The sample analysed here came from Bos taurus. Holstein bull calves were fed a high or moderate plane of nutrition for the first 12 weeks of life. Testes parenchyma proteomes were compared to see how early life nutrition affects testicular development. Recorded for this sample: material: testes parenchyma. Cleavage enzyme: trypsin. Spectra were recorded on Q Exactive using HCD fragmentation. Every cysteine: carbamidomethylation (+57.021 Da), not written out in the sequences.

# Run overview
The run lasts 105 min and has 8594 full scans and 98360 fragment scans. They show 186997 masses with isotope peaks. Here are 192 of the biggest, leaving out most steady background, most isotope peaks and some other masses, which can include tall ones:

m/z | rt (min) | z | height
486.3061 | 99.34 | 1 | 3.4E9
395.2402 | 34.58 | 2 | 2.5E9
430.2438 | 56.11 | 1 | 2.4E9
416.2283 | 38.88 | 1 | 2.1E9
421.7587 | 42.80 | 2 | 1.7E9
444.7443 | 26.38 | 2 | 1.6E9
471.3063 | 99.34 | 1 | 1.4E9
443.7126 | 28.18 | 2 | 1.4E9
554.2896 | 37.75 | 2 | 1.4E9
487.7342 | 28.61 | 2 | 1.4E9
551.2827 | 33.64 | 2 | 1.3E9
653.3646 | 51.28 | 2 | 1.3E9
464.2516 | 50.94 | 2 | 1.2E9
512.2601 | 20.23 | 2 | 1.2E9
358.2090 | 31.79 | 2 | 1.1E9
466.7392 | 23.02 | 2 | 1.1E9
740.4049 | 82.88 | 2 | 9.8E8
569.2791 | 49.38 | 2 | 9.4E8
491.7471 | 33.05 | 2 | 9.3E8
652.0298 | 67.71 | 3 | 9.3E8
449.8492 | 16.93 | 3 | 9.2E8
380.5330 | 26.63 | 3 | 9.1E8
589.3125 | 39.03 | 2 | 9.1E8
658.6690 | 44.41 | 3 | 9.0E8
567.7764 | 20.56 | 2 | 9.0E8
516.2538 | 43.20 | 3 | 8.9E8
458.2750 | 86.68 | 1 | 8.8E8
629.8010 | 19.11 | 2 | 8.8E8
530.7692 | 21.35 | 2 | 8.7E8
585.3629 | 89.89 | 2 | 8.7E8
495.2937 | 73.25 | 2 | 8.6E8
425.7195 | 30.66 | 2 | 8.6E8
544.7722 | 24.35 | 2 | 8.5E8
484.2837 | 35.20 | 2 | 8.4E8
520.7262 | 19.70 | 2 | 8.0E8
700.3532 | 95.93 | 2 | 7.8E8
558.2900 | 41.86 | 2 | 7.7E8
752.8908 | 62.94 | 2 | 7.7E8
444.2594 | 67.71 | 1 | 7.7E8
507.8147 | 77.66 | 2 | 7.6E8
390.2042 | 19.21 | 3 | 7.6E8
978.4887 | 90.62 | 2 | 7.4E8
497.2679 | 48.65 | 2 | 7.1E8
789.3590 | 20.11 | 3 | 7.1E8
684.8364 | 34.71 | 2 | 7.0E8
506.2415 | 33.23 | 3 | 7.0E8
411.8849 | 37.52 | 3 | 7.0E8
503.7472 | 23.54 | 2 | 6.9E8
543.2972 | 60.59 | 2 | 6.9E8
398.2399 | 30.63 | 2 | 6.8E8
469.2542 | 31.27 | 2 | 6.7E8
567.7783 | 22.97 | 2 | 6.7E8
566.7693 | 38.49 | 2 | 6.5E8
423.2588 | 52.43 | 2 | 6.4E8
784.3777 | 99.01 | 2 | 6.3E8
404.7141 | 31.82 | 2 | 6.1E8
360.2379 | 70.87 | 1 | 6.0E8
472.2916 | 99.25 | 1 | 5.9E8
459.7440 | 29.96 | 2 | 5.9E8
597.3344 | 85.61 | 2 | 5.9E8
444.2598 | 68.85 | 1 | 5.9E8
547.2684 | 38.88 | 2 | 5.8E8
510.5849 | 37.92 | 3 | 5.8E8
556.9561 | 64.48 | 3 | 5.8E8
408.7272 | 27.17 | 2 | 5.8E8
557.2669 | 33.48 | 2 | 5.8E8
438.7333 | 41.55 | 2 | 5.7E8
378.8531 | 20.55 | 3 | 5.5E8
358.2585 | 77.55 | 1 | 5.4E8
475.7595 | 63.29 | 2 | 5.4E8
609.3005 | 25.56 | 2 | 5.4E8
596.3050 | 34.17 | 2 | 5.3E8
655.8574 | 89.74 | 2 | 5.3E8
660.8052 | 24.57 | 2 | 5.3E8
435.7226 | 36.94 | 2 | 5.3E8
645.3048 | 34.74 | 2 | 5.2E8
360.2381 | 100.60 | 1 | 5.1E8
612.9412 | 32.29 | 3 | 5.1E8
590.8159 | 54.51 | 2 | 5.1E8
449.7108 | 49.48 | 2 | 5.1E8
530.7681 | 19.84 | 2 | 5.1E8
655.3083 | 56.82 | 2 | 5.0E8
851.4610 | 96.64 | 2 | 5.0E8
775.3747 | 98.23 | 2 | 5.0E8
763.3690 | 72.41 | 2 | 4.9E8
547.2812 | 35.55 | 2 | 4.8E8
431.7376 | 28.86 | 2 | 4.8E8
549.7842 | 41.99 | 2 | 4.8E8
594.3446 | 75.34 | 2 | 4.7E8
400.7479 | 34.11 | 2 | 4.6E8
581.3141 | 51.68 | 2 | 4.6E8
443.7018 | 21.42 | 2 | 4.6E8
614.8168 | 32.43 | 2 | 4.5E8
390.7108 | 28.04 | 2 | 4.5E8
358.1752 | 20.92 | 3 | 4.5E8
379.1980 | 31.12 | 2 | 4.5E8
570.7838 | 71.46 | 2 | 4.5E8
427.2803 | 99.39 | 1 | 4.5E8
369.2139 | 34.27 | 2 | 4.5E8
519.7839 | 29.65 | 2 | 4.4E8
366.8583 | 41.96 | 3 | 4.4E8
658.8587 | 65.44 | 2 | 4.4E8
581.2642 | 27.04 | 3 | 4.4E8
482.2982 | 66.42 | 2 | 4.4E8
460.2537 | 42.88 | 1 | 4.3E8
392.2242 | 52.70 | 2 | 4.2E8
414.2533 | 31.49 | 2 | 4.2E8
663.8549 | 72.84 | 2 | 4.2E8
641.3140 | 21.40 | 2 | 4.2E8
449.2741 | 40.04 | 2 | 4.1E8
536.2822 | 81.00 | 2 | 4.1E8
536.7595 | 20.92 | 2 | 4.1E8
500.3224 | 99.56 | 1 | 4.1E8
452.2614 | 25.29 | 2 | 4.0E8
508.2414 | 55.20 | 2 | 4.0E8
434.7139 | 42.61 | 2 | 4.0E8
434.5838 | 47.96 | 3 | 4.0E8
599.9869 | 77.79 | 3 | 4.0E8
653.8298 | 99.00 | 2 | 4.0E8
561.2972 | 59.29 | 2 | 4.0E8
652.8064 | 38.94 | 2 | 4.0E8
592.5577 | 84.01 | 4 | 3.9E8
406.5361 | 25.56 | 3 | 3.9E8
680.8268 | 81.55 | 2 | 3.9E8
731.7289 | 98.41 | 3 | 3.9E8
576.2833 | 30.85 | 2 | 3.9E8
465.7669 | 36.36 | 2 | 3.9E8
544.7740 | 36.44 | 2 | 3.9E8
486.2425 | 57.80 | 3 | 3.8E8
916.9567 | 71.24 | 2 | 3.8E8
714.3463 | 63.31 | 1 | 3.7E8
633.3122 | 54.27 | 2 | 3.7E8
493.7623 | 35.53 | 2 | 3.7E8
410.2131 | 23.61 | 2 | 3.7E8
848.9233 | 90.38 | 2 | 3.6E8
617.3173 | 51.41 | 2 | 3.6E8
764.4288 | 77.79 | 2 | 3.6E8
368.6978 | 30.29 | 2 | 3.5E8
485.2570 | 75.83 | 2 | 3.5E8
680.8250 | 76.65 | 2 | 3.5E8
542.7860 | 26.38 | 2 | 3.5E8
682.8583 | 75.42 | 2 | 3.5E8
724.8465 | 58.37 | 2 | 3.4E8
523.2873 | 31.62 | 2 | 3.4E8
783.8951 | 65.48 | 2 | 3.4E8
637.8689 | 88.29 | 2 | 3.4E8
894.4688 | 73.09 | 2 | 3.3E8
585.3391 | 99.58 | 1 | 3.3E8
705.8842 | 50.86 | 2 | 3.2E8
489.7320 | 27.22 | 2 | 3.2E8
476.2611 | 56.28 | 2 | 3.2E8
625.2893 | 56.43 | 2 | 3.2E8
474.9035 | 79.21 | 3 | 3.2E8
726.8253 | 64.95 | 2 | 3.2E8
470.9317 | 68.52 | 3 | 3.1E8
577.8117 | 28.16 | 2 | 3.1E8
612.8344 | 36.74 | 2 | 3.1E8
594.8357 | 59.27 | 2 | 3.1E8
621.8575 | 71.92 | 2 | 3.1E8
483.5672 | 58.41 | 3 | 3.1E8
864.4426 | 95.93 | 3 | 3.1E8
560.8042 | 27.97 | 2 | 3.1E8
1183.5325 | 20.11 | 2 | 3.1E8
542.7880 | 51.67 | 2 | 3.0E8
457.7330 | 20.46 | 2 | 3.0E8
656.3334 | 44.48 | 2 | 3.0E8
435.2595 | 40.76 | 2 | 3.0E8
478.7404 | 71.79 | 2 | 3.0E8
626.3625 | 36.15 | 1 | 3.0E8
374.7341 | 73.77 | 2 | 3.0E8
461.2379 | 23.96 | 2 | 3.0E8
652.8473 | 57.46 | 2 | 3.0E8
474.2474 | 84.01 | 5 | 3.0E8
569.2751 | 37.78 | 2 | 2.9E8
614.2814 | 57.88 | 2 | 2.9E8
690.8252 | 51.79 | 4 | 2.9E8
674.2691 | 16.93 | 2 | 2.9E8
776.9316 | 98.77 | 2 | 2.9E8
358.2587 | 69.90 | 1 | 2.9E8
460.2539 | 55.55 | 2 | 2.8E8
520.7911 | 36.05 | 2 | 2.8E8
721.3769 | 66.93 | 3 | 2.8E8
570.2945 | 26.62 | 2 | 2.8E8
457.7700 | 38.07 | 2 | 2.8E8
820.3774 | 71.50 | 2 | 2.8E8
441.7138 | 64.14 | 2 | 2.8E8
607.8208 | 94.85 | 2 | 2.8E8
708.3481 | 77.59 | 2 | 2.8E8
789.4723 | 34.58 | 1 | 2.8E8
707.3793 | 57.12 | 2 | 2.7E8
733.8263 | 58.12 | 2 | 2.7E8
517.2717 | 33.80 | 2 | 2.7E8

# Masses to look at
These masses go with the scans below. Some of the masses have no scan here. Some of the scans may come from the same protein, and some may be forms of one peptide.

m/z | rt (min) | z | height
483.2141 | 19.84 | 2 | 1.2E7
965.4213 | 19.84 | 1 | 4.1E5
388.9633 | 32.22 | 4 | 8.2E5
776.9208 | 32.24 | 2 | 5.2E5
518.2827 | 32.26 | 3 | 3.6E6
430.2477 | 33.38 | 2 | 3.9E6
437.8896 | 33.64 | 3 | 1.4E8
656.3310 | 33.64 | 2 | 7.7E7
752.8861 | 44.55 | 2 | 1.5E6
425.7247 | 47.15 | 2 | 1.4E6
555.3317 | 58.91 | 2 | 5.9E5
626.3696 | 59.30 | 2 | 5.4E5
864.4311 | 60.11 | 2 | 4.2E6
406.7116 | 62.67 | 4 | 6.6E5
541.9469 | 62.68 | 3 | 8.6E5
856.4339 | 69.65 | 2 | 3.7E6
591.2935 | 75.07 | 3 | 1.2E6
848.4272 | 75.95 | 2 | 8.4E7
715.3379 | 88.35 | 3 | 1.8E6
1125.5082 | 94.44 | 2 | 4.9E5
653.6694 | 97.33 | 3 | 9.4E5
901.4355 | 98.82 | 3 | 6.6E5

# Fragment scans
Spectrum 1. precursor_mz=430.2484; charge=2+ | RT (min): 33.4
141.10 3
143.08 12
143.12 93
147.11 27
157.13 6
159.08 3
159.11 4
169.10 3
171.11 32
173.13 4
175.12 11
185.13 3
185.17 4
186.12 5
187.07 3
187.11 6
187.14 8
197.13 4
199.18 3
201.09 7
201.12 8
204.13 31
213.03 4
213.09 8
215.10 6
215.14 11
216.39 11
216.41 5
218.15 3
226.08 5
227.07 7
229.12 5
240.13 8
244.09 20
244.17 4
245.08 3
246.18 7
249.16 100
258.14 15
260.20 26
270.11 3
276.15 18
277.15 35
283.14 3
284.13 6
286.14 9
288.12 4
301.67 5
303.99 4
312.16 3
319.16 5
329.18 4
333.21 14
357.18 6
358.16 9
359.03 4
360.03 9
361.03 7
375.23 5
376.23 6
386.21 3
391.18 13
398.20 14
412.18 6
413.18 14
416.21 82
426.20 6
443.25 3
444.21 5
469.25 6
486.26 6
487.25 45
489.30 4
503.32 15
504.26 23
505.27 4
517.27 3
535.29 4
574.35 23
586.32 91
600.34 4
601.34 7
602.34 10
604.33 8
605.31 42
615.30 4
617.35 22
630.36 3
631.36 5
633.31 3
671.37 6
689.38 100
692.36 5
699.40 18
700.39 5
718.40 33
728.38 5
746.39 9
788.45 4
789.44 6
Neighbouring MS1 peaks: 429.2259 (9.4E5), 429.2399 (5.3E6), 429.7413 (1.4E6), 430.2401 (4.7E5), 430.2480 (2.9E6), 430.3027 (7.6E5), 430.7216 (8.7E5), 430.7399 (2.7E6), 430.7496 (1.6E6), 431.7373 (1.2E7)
Peaks accounted for: 147.11 = y1 | 246.18 = y2 | 333.21 = y3 | 503.32 = y5 | 574.35 = y6 | 689.38 = y7 | 788.45 = y8 | 171.11 = b2 | 286.14 = b3 | 357.18 = b4 | 215.14 = y4-NH3++ | 671.37 = y7-H2O | 386.21 = y8-NH3++ | 143.12 = a2 | 258.14 = a3 | 329.18 = a4 | 244.09 = int(DAG)
Best candidate: AVDAGLSVK
P(correct): 0.99
From: Cytoplasmic aconitate hydratase (ACO1, Q0VCU1)

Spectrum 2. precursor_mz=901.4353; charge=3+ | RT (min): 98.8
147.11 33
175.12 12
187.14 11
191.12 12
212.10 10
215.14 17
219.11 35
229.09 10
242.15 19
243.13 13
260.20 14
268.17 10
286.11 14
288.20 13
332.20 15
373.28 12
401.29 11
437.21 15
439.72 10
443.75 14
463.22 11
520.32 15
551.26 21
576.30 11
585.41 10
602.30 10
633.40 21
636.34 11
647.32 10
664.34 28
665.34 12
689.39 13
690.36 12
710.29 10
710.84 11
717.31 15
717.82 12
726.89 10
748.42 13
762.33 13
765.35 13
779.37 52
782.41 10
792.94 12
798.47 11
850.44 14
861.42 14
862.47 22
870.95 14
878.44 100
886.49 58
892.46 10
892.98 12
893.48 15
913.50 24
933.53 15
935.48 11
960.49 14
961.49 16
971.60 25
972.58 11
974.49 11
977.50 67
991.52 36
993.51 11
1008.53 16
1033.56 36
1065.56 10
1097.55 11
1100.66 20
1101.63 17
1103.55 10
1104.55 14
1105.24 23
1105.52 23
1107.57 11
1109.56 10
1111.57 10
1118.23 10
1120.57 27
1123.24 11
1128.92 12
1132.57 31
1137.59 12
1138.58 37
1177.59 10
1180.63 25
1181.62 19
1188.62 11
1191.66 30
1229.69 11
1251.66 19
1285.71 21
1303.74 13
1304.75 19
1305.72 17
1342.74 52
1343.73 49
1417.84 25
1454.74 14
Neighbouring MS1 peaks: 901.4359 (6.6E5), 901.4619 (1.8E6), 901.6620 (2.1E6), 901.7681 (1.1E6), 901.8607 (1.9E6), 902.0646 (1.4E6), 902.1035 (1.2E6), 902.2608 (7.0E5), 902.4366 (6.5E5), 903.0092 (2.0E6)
Peaks accounted for: 147.11 = y1 | 260.20 = y2 | 886.49 = y8 | 443.75 = y8++ | 1033.56 = y9 | 1180.63 = y10 | 1251.66 = y11 | 602.30 = b6 | 762.33 = b7 | 215.14 = y4-NH3++ | 268.17 = b3-H2O
Best candidate: ATIANMCPEYGATAAFFPVDEVSIK
P(correct): 0.90
From: Cytoplasmic aconitate hydratase (ACO1, Q0VCU1)

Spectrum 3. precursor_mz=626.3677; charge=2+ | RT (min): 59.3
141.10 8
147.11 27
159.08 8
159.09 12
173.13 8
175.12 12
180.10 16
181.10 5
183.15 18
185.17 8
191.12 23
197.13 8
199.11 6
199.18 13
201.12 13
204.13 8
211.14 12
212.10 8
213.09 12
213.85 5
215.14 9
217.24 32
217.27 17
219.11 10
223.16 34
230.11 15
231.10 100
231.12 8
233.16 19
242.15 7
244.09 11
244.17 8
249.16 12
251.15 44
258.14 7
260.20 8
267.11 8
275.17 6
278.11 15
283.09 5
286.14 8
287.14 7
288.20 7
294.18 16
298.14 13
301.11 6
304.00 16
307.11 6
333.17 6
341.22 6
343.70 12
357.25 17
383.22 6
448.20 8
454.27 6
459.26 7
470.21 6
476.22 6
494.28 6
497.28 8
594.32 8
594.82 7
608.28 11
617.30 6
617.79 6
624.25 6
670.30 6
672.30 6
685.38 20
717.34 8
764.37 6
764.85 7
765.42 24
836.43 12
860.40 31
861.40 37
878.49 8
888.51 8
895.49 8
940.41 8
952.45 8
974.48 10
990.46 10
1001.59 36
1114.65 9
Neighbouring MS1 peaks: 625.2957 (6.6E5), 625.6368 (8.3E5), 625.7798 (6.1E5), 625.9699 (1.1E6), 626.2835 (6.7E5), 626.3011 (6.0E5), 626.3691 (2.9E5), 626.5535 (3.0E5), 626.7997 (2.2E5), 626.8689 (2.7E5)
Peaks accounted for: 147.11 = y1 | 260.20 = y2 | 357.25 = y3 | 888.51 = y8 | 1001.59 = y9 | 1114.65 = y10 | 251.15 = b2 | 594.32 = b5 | 895.49 = b8 | 223.16 = a2
Best candidate: HLLETSTLPIK
P(correct): 0.99
From: Aftiphilin (AFTPH, E1BE06)

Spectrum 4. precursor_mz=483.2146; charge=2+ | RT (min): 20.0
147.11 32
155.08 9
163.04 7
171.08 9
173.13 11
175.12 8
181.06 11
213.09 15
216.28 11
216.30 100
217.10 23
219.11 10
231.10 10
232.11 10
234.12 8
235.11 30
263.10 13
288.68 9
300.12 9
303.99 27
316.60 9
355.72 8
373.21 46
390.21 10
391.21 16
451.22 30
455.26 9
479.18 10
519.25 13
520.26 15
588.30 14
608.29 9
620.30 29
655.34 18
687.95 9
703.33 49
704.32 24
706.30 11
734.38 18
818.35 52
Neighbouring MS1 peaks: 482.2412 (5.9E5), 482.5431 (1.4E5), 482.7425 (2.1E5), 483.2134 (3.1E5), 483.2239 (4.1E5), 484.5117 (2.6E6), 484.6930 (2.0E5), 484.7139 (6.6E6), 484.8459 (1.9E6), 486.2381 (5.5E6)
Peaks accounted for: 147.11 = y1 | 373.21 = y3 | 588.30 = y5 | 703.33 = y6 | 818.35 = y7 | 263.10 = b2 | 479.18 = b4 | 235.11 = a2
Best candidate: FDDTNPEK
P(correct): 0.99
From: Bifunctional glutamate/proline--tRNA ligase (EPRS1, A0AAA9TMZ2)

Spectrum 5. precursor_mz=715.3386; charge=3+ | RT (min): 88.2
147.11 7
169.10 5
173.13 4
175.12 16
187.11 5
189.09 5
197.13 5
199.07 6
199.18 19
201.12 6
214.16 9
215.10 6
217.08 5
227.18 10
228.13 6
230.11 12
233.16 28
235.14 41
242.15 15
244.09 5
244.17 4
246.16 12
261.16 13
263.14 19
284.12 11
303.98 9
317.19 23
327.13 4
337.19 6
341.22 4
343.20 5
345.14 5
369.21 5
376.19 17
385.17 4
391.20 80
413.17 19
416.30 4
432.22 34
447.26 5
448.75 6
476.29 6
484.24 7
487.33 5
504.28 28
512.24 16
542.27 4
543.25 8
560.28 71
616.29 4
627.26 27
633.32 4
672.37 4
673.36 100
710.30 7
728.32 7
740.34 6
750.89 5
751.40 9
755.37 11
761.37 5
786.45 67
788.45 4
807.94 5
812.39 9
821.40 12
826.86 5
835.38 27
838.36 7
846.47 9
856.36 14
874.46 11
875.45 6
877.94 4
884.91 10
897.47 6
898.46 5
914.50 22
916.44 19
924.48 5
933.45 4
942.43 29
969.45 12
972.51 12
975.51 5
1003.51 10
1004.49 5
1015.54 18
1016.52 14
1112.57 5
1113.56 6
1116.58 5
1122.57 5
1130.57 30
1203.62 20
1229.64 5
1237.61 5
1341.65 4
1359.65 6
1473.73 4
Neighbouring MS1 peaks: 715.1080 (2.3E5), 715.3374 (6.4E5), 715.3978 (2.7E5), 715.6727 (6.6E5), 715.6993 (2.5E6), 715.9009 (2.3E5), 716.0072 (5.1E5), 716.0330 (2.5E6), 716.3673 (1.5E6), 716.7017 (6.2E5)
Peaks accounted for: 147.11 = y1 | 416.30 = y3 | 846.47 = y7 | 975.51 = y8 | 1122.57 = y9 | 1237.61 = y10 | 755.37 = y13++ | 835.38 = y14++ | 884.91 = y15++ | 942.43 = y16++ | 261.16 = b2 | 376.19 = b3 | 826.86 = y14-NH3++ | 233.16 = a2
Best candidate: LFDVCGSQDFESDLDRLK
P(correct): 0.90
From: DNA repair protein RAD50 (RAD50, G3X6W2)
Likely also present: LLSLELQEELSR (2+, m/z 715.40): 175.12 = y1 | 227.18 = b2 | 504.28 = y4 | 633.32 = y5 | 761.37 = y6 | 874.46 = y7 | 1003.51 = y8 | 1203.62 = y10

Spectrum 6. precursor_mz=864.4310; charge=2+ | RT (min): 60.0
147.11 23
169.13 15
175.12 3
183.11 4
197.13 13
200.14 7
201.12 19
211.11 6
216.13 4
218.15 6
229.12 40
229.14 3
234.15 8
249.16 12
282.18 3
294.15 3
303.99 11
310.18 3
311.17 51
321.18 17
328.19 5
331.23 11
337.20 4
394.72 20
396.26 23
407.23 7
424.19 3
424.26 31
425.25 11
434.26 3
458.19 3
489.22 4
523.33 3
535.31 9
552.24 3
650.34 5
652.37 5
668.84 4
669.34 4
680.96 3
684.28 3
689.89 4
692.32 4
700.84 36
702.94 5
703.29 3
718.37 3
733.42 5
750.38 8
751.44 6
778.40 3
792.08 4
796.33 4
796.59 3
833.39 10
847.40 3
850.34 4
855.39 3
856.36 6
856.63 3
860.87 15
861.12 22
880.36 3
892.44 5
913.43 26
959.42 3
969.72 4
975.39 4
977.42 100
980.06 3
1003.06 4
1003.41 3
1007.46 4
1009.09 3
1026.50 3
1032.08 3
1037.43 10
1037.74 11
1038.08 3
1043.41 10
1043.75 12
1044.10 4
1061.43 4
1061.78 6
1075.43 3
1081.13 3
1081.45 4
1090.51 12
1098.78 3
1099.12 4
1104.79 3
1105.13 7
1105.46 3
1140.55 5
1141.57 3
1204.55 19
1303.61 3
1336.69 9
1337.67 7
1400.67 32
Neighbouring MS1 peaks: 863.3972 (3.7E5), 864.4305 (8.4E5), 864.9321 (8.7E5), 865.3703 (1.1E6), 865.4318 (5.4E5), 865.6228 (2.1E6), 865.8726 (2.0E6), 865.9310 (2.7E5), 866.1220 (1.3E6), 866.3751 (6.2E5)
Peaks accounted for: 147.11 = y1 | 294.15 = y2 | 552.24 = y4 | 880.36 = y7 | 977.42 = y8 | 489.22 = y8++ | 1090.51 = y9 | 1204.55 = y10 | 1303.61 = y11 | 1400.67 = y12 | 700.84 = y12++ | 750.38 = y13++ | 229.12 = b2 | 328.19 = b3 | 751.44 = b7 | 913.43 = y8-CH4SO | 959.42 = y8-H2O | 1140.55 = y10-CH4SO | 668.84 = y12-CH4SO++ | 718.37 = y13-CH4SO++ | 211.11 = b2-H2O | 310.18 = b3-H2O | 407.23 = b4-H2O | 733.42 = b7-H2O | 201.12 = a2 | 311.17 = int(PVN) | 424.26 = int(PVNI) | 684.28 = int(PEAQEE)
Best candidate: EVVPVNIPEAQEEM[+15.9949]K
P(correct): 0.99
From: Bifunctional glutamate/proline--tRNA ligase (EPRS1, A0AAA9TMZ2)

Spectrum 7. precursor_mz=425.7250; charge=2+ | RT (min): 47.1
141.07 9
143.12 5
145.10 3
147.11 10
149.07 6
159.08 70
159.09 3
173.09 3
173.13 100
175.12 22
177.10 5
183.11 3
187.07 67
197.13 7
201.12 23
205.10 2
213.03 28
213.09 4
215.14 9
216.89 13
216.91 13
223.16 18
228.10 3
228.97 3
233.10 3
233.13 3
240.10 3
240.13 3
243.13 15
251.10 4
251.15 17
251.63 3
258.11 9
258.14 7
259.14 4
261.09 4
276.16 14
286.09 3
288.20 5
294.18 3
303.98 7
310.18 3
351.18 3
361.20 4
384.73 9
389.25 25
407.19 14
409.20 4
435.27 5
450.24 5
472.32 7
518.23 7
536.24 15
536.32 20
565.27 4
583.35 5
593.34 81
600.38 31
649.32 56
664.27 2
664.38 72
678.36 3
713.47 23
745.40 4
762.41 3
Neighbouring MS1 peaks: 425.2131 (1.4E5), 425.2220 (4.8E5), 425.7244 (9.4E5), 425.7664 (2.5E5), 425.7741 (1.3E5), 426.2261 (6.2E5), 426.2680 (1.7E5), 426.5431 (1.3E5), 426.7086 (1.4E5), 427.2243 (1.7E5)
Peaks accounted for: 175.12 = y1 | 389.25 = y3 | 536.32 = y4 | 593.34 = y5 | 664.38 = y6 | 187.07 = b2 | 258.11 = b3 | 259.14 = y2-NH3 | 240.10 = b3-H2O | 159.08 = a2 | 177.10 = int(GF-CO) | 197.13 = int(LT-H2O) | 205.10 = int(GF) | 215.14 = int(LT)
Best candidate: DAAGFLTR
P(correct): 0.99
From: Prostacyclin synthase (PTGIS, Q29626)

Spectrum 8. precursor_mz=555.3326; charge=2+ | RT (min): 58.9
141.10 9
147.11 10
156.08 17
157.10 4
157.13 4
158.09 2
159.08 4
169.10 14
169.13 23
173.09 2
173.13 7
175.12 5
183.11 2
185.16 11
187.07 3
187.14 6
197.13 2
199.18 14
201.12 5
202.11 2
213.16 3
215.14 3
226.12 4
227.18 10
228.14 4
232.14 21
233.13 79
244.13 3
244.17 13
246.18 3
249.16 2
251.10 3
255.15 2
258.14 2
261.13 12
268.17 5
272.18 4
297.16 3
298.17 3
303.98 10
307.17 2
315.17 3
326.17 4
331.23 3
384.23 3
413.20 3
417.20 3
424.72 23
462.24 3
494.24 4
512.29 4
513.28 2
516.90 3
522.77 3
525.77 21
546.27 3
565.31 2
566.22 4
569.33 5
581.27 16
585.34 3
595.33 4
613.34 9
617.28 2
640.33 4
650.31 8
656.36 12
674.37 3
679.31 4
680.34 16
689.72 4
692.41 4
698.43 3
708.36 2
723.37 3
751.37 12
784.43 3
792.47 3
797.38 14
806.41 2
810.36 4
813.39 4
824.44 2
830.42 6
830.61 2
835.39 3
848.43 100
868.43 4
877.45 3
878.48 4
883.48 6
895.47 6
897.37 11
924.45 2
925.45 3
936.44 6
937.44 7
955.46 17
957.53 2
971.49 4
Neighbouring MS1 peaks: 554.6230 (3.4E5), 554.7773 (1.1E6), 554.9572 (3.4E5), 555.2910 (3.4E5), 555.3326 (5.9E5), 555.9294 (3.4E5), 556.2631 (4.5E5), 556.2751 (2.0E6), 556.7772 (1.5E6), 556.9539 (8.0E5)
Peaks accounted for: 147.11 = y1 | 244.17 = y2 | 569.33 = y5 | 656.36 = y6 | 784.43 = y7 | 883.48 = y8 | 227.18 = b2 | 199.18 = a2
Best candidate: LIVQSPIDPK
P(correct): 0.90
From: Thioredoxin-like protein (TXNL4B, Q5EA04)
Likely also present: M[+15.9949]LPAVSFDGR (2+, m/z 554.78): 175.12 = y1 | 232.14 = y2 | 261.13 = b2 | 494.24 = y4 | 581.27 = y5 | 680.34 = y6 | 751.37 = y7 | 848.43 = y8

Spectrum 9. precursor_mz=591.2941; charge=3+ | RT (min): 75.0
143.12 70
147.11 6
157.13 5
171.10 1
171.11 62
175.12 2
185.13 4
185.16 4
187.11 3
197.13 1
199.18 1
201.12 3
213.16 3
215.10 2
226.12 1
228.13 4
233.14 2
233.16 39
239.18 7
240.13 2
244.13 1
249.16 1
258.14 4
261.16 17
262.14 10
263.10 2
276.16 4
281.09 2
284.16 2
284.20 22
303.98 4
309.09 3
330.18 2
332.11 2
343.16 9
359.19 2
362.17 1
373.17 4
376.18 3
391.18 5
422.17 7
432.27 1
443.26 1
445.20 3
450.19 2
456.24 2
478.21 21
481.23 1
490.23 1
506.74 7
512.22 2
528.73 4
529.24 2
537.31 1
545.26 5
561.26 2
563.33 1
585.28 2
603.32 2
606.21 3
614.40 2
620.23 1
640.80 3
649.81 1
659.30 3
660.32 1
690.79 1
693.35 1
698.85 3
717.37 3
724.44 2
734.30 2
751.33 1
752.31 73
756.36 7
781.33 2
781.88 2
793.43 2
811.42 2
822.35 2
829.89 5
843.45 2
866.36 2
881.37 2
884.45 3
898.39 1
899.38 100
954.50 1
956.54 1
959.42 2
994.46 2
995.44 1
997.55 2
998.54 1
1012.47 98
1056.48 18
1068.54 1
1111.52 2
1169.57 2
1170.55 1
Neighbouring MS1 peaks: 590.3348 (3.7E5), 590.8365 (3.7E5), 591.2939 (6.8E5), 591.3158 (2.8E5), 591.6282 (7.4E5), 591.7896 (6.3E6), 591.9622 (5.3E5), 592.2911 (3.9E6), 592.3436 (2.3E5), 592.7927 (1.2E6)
Peaks accounted for: 147.11 = y1 | 276.16 = y2 | 391.18 = y3 | 545.26 = y5 | 659.30 = y6 | 959.42 = y8 | 1056.48 = y9 | 585.28 = y10++ | 698.85 = y12++ | 756.36 = y13++ | 829.89 = y14++ | 261.16 = b2 | 376.18 = b3 | 258.14 = y2-H2O | 373.17 = y3-H2O | 640.80 = y11-NH3++ | 233.16 = a2
Best candidate: IFDVQLPHYNPGDEK
P(correct): 0.99
From: Prostacyclin synthase (PTGIS, Q29626)

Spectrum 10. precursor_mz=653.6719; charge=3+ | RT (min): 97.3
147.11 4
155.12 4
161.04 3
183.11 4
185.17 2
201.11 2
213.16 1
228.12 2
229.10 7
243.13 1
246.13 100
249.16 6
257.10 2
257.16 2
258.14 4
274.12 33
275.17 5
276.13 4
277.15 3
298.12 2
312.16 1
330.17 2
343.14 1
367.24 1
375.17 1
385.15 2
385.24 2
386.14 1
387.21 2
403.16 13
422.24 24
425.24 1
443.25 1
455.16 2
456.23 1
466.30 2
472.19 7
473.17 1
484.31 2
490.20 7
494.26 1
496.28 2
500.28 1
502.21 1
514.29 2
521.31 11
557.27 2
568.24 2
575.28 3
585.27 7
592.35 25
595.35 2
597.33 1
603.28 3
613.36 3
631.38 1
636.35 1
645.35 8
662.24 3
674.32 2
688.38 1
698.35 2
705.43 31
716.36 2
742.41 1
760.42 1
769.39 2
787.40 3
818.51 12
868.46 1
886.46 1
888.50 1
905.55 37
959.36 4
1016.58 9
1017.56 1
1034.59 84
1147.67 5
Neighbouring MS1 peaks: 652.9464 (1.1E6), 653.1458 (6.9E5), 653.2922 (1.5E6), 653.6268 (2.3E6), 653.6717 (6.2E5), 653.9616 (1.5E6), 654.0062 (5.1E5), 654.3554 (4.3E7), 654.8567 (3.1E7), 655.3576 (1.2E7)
Peaks accounted for: 147.11 = y1 | 500.28 = y5 | 597.33 = y6
Best candidate: [+42.0106]-SNPFAHLVEPLDPAQPGK
P(correct): 0.55
Alternatives: SNPFAHLVEPLDPAQPGK[+42.0106], 0.05; anything else, 0.40
From: Cytoplasmic aconitate hydratase (ACO1, Q0VCU1), if the peptide is right
Likely also present: CIESLIAVFQK (2+, m/z 654.36): 274.12 = b2 | 275.17 = y2 | 403.16 = b3 | 422.24 = y3 | 490.20 = b4 | 521.31 = y4 | 592.35 = y5 | 603.28 = b5 | 705.43 = y6 | 716.36 = b6 | 818.51 = y7 | 886.46 = b8 | 905.55 = y8 | 1034.59 = y9 | 1147.67 = y10

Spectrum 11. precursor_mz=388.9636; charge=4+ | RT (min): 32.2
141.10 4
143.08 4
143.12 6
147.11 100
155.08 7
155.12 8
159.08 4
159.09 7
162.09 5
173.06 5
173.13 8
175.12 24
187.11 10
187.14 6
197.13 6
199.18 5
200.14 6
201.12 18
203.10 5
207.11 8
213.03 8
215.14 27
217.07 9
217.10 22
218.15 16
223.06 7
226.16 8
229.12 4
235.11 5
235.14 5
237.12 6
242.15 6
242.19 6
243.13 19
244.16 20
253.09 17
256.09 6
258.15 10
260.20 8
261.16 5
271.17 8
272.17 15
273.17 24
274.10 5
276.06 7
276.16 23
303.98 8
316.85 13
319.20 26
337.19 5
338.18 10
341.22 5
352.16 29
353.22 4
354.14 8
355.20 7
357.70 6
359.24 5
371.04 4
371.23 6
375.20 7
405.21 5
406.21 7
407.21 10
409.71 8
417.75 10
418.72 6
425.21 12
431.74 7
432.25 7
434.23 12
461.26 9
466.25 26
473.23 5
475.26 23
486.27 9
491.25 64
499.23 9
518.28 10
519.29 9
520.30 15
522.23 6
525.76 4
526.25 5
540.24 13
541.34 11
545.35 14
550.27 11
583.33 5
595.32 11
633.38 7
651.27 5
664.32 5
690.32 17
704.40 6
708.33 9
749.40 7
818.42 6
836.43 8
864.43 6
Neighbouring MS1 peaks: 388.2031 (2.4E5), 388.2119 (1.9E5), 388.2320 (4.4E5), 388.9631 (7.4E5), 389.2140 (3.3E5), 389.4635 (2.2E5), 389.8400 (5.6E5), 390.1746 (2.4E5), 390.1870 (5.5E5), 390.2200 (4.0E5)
Peaks accounted for: 147.11 = y1 | 218.15 = y2 | 319.20 = y3 | 434.23 = y4 | 491.25 = y5 | 242.19 = b2 | 595.32 = b5 | 749.40 = b7 | 375.20 = b7++ | 431.74 = b8++ | 475.26 = b9++ | 200.14 = y2-H2O | 201.12 = y2-NH3 | 473.23 = y5-H2O | 237.12 = y5-H2O++ | 338.18 = b6-NH3++ | 466.25 = b9-H2O++ | 518.28 = prec+++ | 256.09 = int(GDT-H2O) | 258.15 = int(GLS) | 274.10 = int(GDT) | 354.14 = int(SEH) | 355.20 = int(PGLS) | 371.23 = int(GLSI) | 432.25 = b8++ isotope
Best candidate: IKSEHPGLSIGDTAK
P(correct): 0.99
From: High mobility group protein B2 (HMGB2, P40673)
Likely also present: DHVFEDSYR (3+, m/z 389.84): 175.12 = y1 | 253.09 = b2 | 352.16 = b3 | 425.21 = y3 | 499.23 = b4 | 540.24 = y4

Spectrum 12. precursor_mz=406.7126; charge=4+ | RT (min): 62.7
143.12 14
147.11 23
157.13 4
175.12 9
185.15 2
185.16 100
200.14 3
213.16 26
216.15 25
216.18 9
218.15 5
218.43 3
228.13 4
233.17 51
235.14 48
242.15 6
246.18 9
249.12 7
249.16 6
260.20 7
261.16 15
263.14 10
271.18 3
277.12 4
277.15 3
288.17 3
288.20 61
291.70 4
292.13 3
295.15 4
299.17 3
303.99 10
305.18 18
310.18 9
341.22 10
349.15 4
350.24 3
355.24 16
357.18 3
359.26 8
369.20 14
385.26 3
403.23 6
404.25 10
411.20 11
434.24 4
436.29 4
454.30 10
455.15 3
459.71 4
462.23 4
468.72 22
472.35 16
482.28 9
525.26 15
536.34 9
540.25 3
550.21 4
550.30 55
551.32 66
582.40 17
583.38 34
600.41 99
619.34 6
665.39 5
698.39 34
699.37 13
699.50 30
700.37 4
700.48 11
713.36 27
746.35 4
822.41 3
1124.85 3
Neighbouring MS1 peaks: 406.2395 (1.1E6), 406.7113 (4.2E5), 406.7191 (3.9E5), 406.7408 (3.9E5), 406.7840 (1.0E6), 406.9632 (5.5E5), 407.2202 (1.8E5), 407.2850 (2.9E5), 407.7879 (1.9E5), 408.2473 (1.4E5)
Peaks accounted for: 175.12 = y1 | 369.20 = y3 | 482.28 = y4 | 619.34 = y5 | 310.18 = y5++ | 411.20 = y7++ | 468.72 = y8++ | 525.26 = y9++ | 228.13 = b3 | 299.17 = b4 | 462.23 = b5 | 459.71 = y8-H2O++ | 143.12 = a2 | 200.14 = a3 | 271.18 = a4 | 434.24 = a5
Best candidate: GLGAYIIDSDHLGHR
P(correct): 0.90
From: Bifunctional coenzyme A synthase (COASY, E1BEL9)
Likely also present: IFFVSAK (2+, m/z 406.24): 147.11 = y1 | 218.15 = y2 | 261.16 = b2 | 305.18 = y3 | 404.25 = y4 | 551.32 = y5 | 698.39 = y6

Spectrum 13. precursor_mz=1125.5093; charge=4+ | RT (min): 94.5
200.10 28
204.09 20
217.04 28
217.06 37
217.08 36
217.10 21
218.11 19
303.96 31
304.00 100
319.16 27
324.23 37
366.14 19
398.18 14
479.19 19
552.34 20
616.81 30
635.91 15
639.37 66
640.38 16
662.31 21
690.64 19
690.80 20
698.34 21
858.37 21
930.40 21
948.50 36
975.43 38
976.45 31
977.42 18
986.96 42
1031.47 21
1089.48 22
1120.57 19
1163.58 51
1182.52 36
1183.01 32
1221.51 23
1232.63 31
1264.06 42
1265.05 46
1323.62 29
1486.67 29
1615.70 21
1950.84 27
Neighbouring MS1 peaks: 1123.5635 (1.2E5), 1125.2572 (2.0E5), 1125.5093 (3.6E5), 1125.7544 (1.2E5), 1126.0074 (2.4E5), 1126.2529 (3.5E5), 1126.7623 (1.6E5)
Peaks accounted for: 218.11 = y2 | 319.16 = y3 | 975.43 = y18++ | 1089.48 = y20++ | 1182.52 = y21++ | 1264.06 = y22++ | 324.23 = b3 | 552.34 = b5 | 639.37 = b6 | 948.50 = b9 | 1163.58 = b11 | 1323.62 = b12 | 1486.67 = b13 | 1615.70 = b14 | 200.10 = y2-H2O | 479.19 = int(YWE)
Best candidate: LPILDSPPDSQCYEDQIYWEVPGEHEHLAQGSEETETQA selected as M+1
P(correct): 0.85
Alternatives: anything else, 0.15
From: Ammonium transporter Rh type B (RHBG, Q95M77)

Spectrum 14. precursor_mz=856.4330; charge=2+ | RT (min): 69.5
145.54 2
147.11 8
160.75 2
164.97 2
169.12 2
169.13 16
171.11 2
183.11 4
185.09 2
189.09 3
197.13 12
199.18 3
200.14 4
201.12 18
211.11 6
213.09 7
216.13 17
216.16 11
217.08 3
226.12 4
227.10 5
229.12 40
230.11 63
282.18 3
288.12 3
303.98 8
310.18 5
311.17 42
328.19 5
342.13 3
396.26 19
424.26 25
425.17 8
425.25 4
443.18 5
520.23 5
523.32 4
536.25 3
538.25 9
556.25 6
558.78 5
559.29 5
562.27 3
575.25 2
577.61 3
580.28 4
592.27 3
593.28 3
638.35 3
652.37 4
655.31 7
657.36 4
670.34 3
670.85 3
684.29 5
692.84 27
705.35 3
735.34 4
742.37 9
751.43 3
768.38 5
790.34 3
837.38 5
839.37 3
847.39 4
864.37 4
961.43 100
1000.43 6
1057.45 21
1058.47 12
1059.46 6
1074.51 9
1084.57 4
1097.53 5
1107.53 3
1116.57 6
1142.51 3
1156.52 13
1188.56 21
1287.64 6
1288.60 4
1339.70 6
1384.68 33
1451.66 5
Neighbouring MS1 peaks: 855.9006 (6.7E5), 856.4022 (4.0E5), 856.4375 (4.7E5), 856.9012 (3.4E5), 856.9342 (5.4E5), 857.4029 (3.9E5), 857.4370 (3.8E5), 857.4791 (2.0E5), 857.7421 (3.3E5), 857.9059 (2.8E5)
Relative to scan 6, this peptide measures about 16.00 Da lighter. Shared peaks include that scan's b2, b3, b7 and y1. Shifted by that mass: scan 6's y4 to 536.25, y7 to 864.37, y8 to 961.43, y9 to 1074.51, y10 to 1188.56.
Peaks accounted for: 147.11 = y1 | 536.25 = y4 | 735.34 = y6 | 864.37 = y7 | 961.43 = y8 | 1074.51 = y9 | 1188.56 = y10 | 1287.64 = y11 | 1384.68 = y12 | 692.84 = y12++ | 742.37 = y13++ | 229.12 = b2 | 328.19 = b3 | 638.35 = b6 | 751.43 = b7 | 211.11 = b2-H2O | 310.18 = b3-H2O | 201.12 = a2 | 311.17 = int(PVN) | 424.26 = int(PVNI)
Best candidate: EVVPVNIPEAQEEMK
P(correct): 0.99
From: Bifunctional glutamate/proline--tRNA ligase (EPRS1, A0AAA9TMZ2)

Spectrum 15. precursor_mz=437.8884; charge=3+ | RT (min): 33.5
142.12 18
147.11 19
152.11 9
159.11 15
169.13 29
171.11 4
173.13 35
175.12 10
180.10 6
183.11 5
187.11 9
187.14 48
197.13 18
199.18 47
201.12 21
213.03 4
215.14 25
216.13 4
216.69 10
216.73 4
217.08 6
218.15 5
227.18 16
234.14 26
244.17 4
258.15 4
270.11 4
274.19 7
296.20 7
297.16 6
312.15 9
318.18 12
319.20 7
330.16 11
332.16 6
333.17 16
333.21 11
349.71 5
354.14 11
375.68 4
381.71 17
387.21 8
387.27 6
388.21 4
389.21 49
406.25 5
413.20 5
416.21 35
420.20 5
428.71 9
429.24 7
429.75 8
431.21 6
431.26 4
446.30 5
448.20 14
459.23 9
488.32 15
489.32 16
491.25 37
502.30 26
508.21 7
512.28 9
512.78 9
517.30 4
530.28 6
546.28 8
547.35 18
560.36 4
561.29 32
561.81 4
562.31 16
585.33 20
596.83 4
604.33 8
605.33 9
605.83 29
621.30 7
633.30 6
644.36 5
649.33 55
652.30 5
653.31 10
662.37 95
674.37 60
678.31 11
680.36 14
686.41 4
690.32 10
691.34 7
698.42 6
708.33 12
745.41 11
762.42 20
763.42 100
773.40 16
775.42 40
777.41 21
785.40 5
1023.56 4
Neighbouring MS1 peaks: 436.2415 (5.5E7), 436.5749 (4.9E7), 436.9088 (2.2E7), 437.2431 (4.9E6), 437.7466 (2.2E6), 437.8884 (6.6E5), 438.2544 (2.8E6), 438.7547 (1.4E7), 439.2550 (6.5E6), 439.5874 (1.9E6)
Relative to scan 11, the neutral mass is about 241.18 Da lighter. Recurring here: scan 11's y1, y2, y3 and y5. Shifted by that mass: scan 11's b5 to 354.14 (b3 here), b7 to 508.21 (b5 here).
Peaks accounted for: 147.11 = y1 | 218.15 = y2 | 319.20 = y3 | 491.25 = y5 | 604.33 = y6 | 217.08 = b2 | 354.14 = b3 | 508.21 = b5 | 621.30 = b6 | 708.33 = b7 | 201.12 = y2-NH3 | 416.21 = y4-H2O | 690.32 = b7-H2O
Best candidate: SEHPGLSIGDTAK
P(correct): 0.90
From: High mobility group protein B2 (HMGB2, P40673)

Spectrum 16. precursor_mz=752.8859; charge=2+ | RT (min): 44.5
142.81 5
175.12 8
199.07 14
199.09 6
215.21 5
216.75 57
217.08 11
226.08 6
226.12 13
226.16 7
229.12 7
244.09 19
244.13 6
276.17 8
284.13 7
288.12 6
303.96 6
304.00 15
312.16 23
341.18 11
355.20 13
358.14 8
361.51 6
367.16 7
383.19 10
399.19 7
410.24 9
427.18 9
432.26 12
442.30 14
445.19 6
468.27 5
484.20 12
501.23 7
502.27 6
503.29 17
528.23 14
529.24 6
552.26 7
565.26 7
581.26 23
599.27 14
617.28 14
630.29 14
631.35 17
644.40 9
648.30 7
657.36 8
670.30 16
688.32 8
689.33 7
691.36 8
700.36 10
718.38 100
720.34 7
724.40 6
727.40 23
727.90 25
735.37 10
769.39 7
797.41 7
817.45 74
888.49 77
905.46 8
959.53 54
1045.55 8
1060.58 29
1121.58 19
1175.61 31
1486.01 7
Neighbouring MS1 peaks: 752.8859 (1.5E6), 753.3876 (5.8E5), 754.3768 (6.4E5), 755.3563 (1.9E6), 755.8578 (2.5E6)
Peaks accounted for: 175.12 = y1 | 276.17 = y2 | 432.26 = y4 | 503.29 = y5 | 631.35 = y6 | 718.38 = y7 | 817.45 = y8 | 888.49 = y9 | 959.53 = y10 | 1060.58 = y11 | 1175.61 = y12 | 217.08 = b2 | 445.19 = b4 | 617.28 = b6 | 688.32 = b7 | 199.07 = b2-H2O | 312.16 = b3-H2O | 427.18 = b4-H2O | 528.23 = b5-H2O | 599.27 = b6-H2O | 670.30 = b7-H2O | 226.12 = int(TAA-H2O) | 229.12 = int(LD) | 244.13 = int(TAA) | 288.12 = int(DTA)
Best candidate: ESLDTAAVSQAGVTR
P(correct): 0.99
From: E3 ubiquitin-protein ligase RBBP6 (RBBP6, A0AAA9RXX2)

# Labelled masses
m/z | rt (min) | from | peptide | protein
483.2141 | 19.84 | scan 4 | FDDTNPEK | EPRS1
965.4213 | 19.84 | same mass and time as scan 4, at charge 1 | FDDTNPEK | EPRS1
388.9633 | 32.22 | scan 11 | IKSEHPGLSIGDTAK | HMGB2
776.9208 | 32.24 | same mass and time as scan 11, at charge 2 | IKSEHPGLSIGDTAK | HMGB2
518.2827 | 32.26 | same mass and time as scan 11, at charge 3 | IKSEHPGLSIGDTAK | HMGB2
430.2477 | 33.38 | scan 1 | AVDAGLSVK | ACO1
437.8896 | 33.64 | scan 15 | SEHPGLSIGDTAK | HMGB2
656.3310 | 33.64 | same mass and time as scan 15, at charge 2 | SEHPGLSIGDTAK | HMGB2
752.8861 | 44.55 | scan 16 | ESLDTAAVSQAGVTR | RBBP6
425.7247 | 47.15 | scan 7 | DAAGFLTR | PTGIS
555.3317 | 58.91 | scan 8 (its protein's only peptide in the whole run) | LIVQSPIDPK | TXNL4B (rests on one peptide)
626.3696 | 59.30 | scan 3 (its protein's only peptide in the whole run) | HLLETSTLPIK | AFTPH (rests on one peptide)
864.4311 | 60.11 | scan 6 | EVVPVNIPEAQEEM[+15.9949]K | EPRS1
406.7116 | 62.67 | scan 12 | GLGAYIIDSDHLGHR | COASY
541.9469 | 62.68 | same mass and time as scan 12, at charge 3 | GLGAYIIDSDHLGHR | COASY
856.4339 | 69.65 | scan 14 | EVVPVNIPEAQEEMK | EPRS1
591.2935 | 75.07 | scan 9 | IFDVQLPHYNPGDEK | PTGIS
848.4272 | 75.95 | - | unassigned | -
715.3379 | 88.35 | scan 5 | LFDVCGSQDFESDLDRLK | RAD50
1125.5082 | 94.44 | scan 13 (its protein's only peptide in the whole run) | LPILDSPPDSQCYEDQIYWEVPGEHEHLAQGSEETETQA selected as M+1 | RHBG (rests on one peptide)
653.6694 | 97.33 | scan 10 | [+42.0106]-SNPFAHLVEPLDPAQPGK (uncertain) | ACO1, if the peptide is right
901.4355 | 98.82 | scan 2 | ATIANMCPEYGATAAFFPVDEVSIK | ACO1

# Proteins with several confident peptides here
- Scans 1 and 2: 2 peptides of Cytoplasmic aconitate hydratase (ACO1, Q0VCU1). These scans cover residues 294-318 and 456-464 of its 889 residues. Scan 10 may belong here too.
- Scans 4, 6 and 14: 2 peptides of Bifunctional glutamate/proline--tRNA ligase (EPRS1, A0AAA9TMZ2). These scans cover residues 236-243 and 521-535 of its 1518 residues.
- Scans 7 and 9: 2 peptides of Prostacyclin synthase (PTGIS, Q29626). These scans cover residues 49-56 and 107-121 of its 500 residues.
- Scans 11 and 15: 2 peptides of High mobility group protein B2 (HMGB2, P40673). These scans cover residues 113-127 of its 209 residues.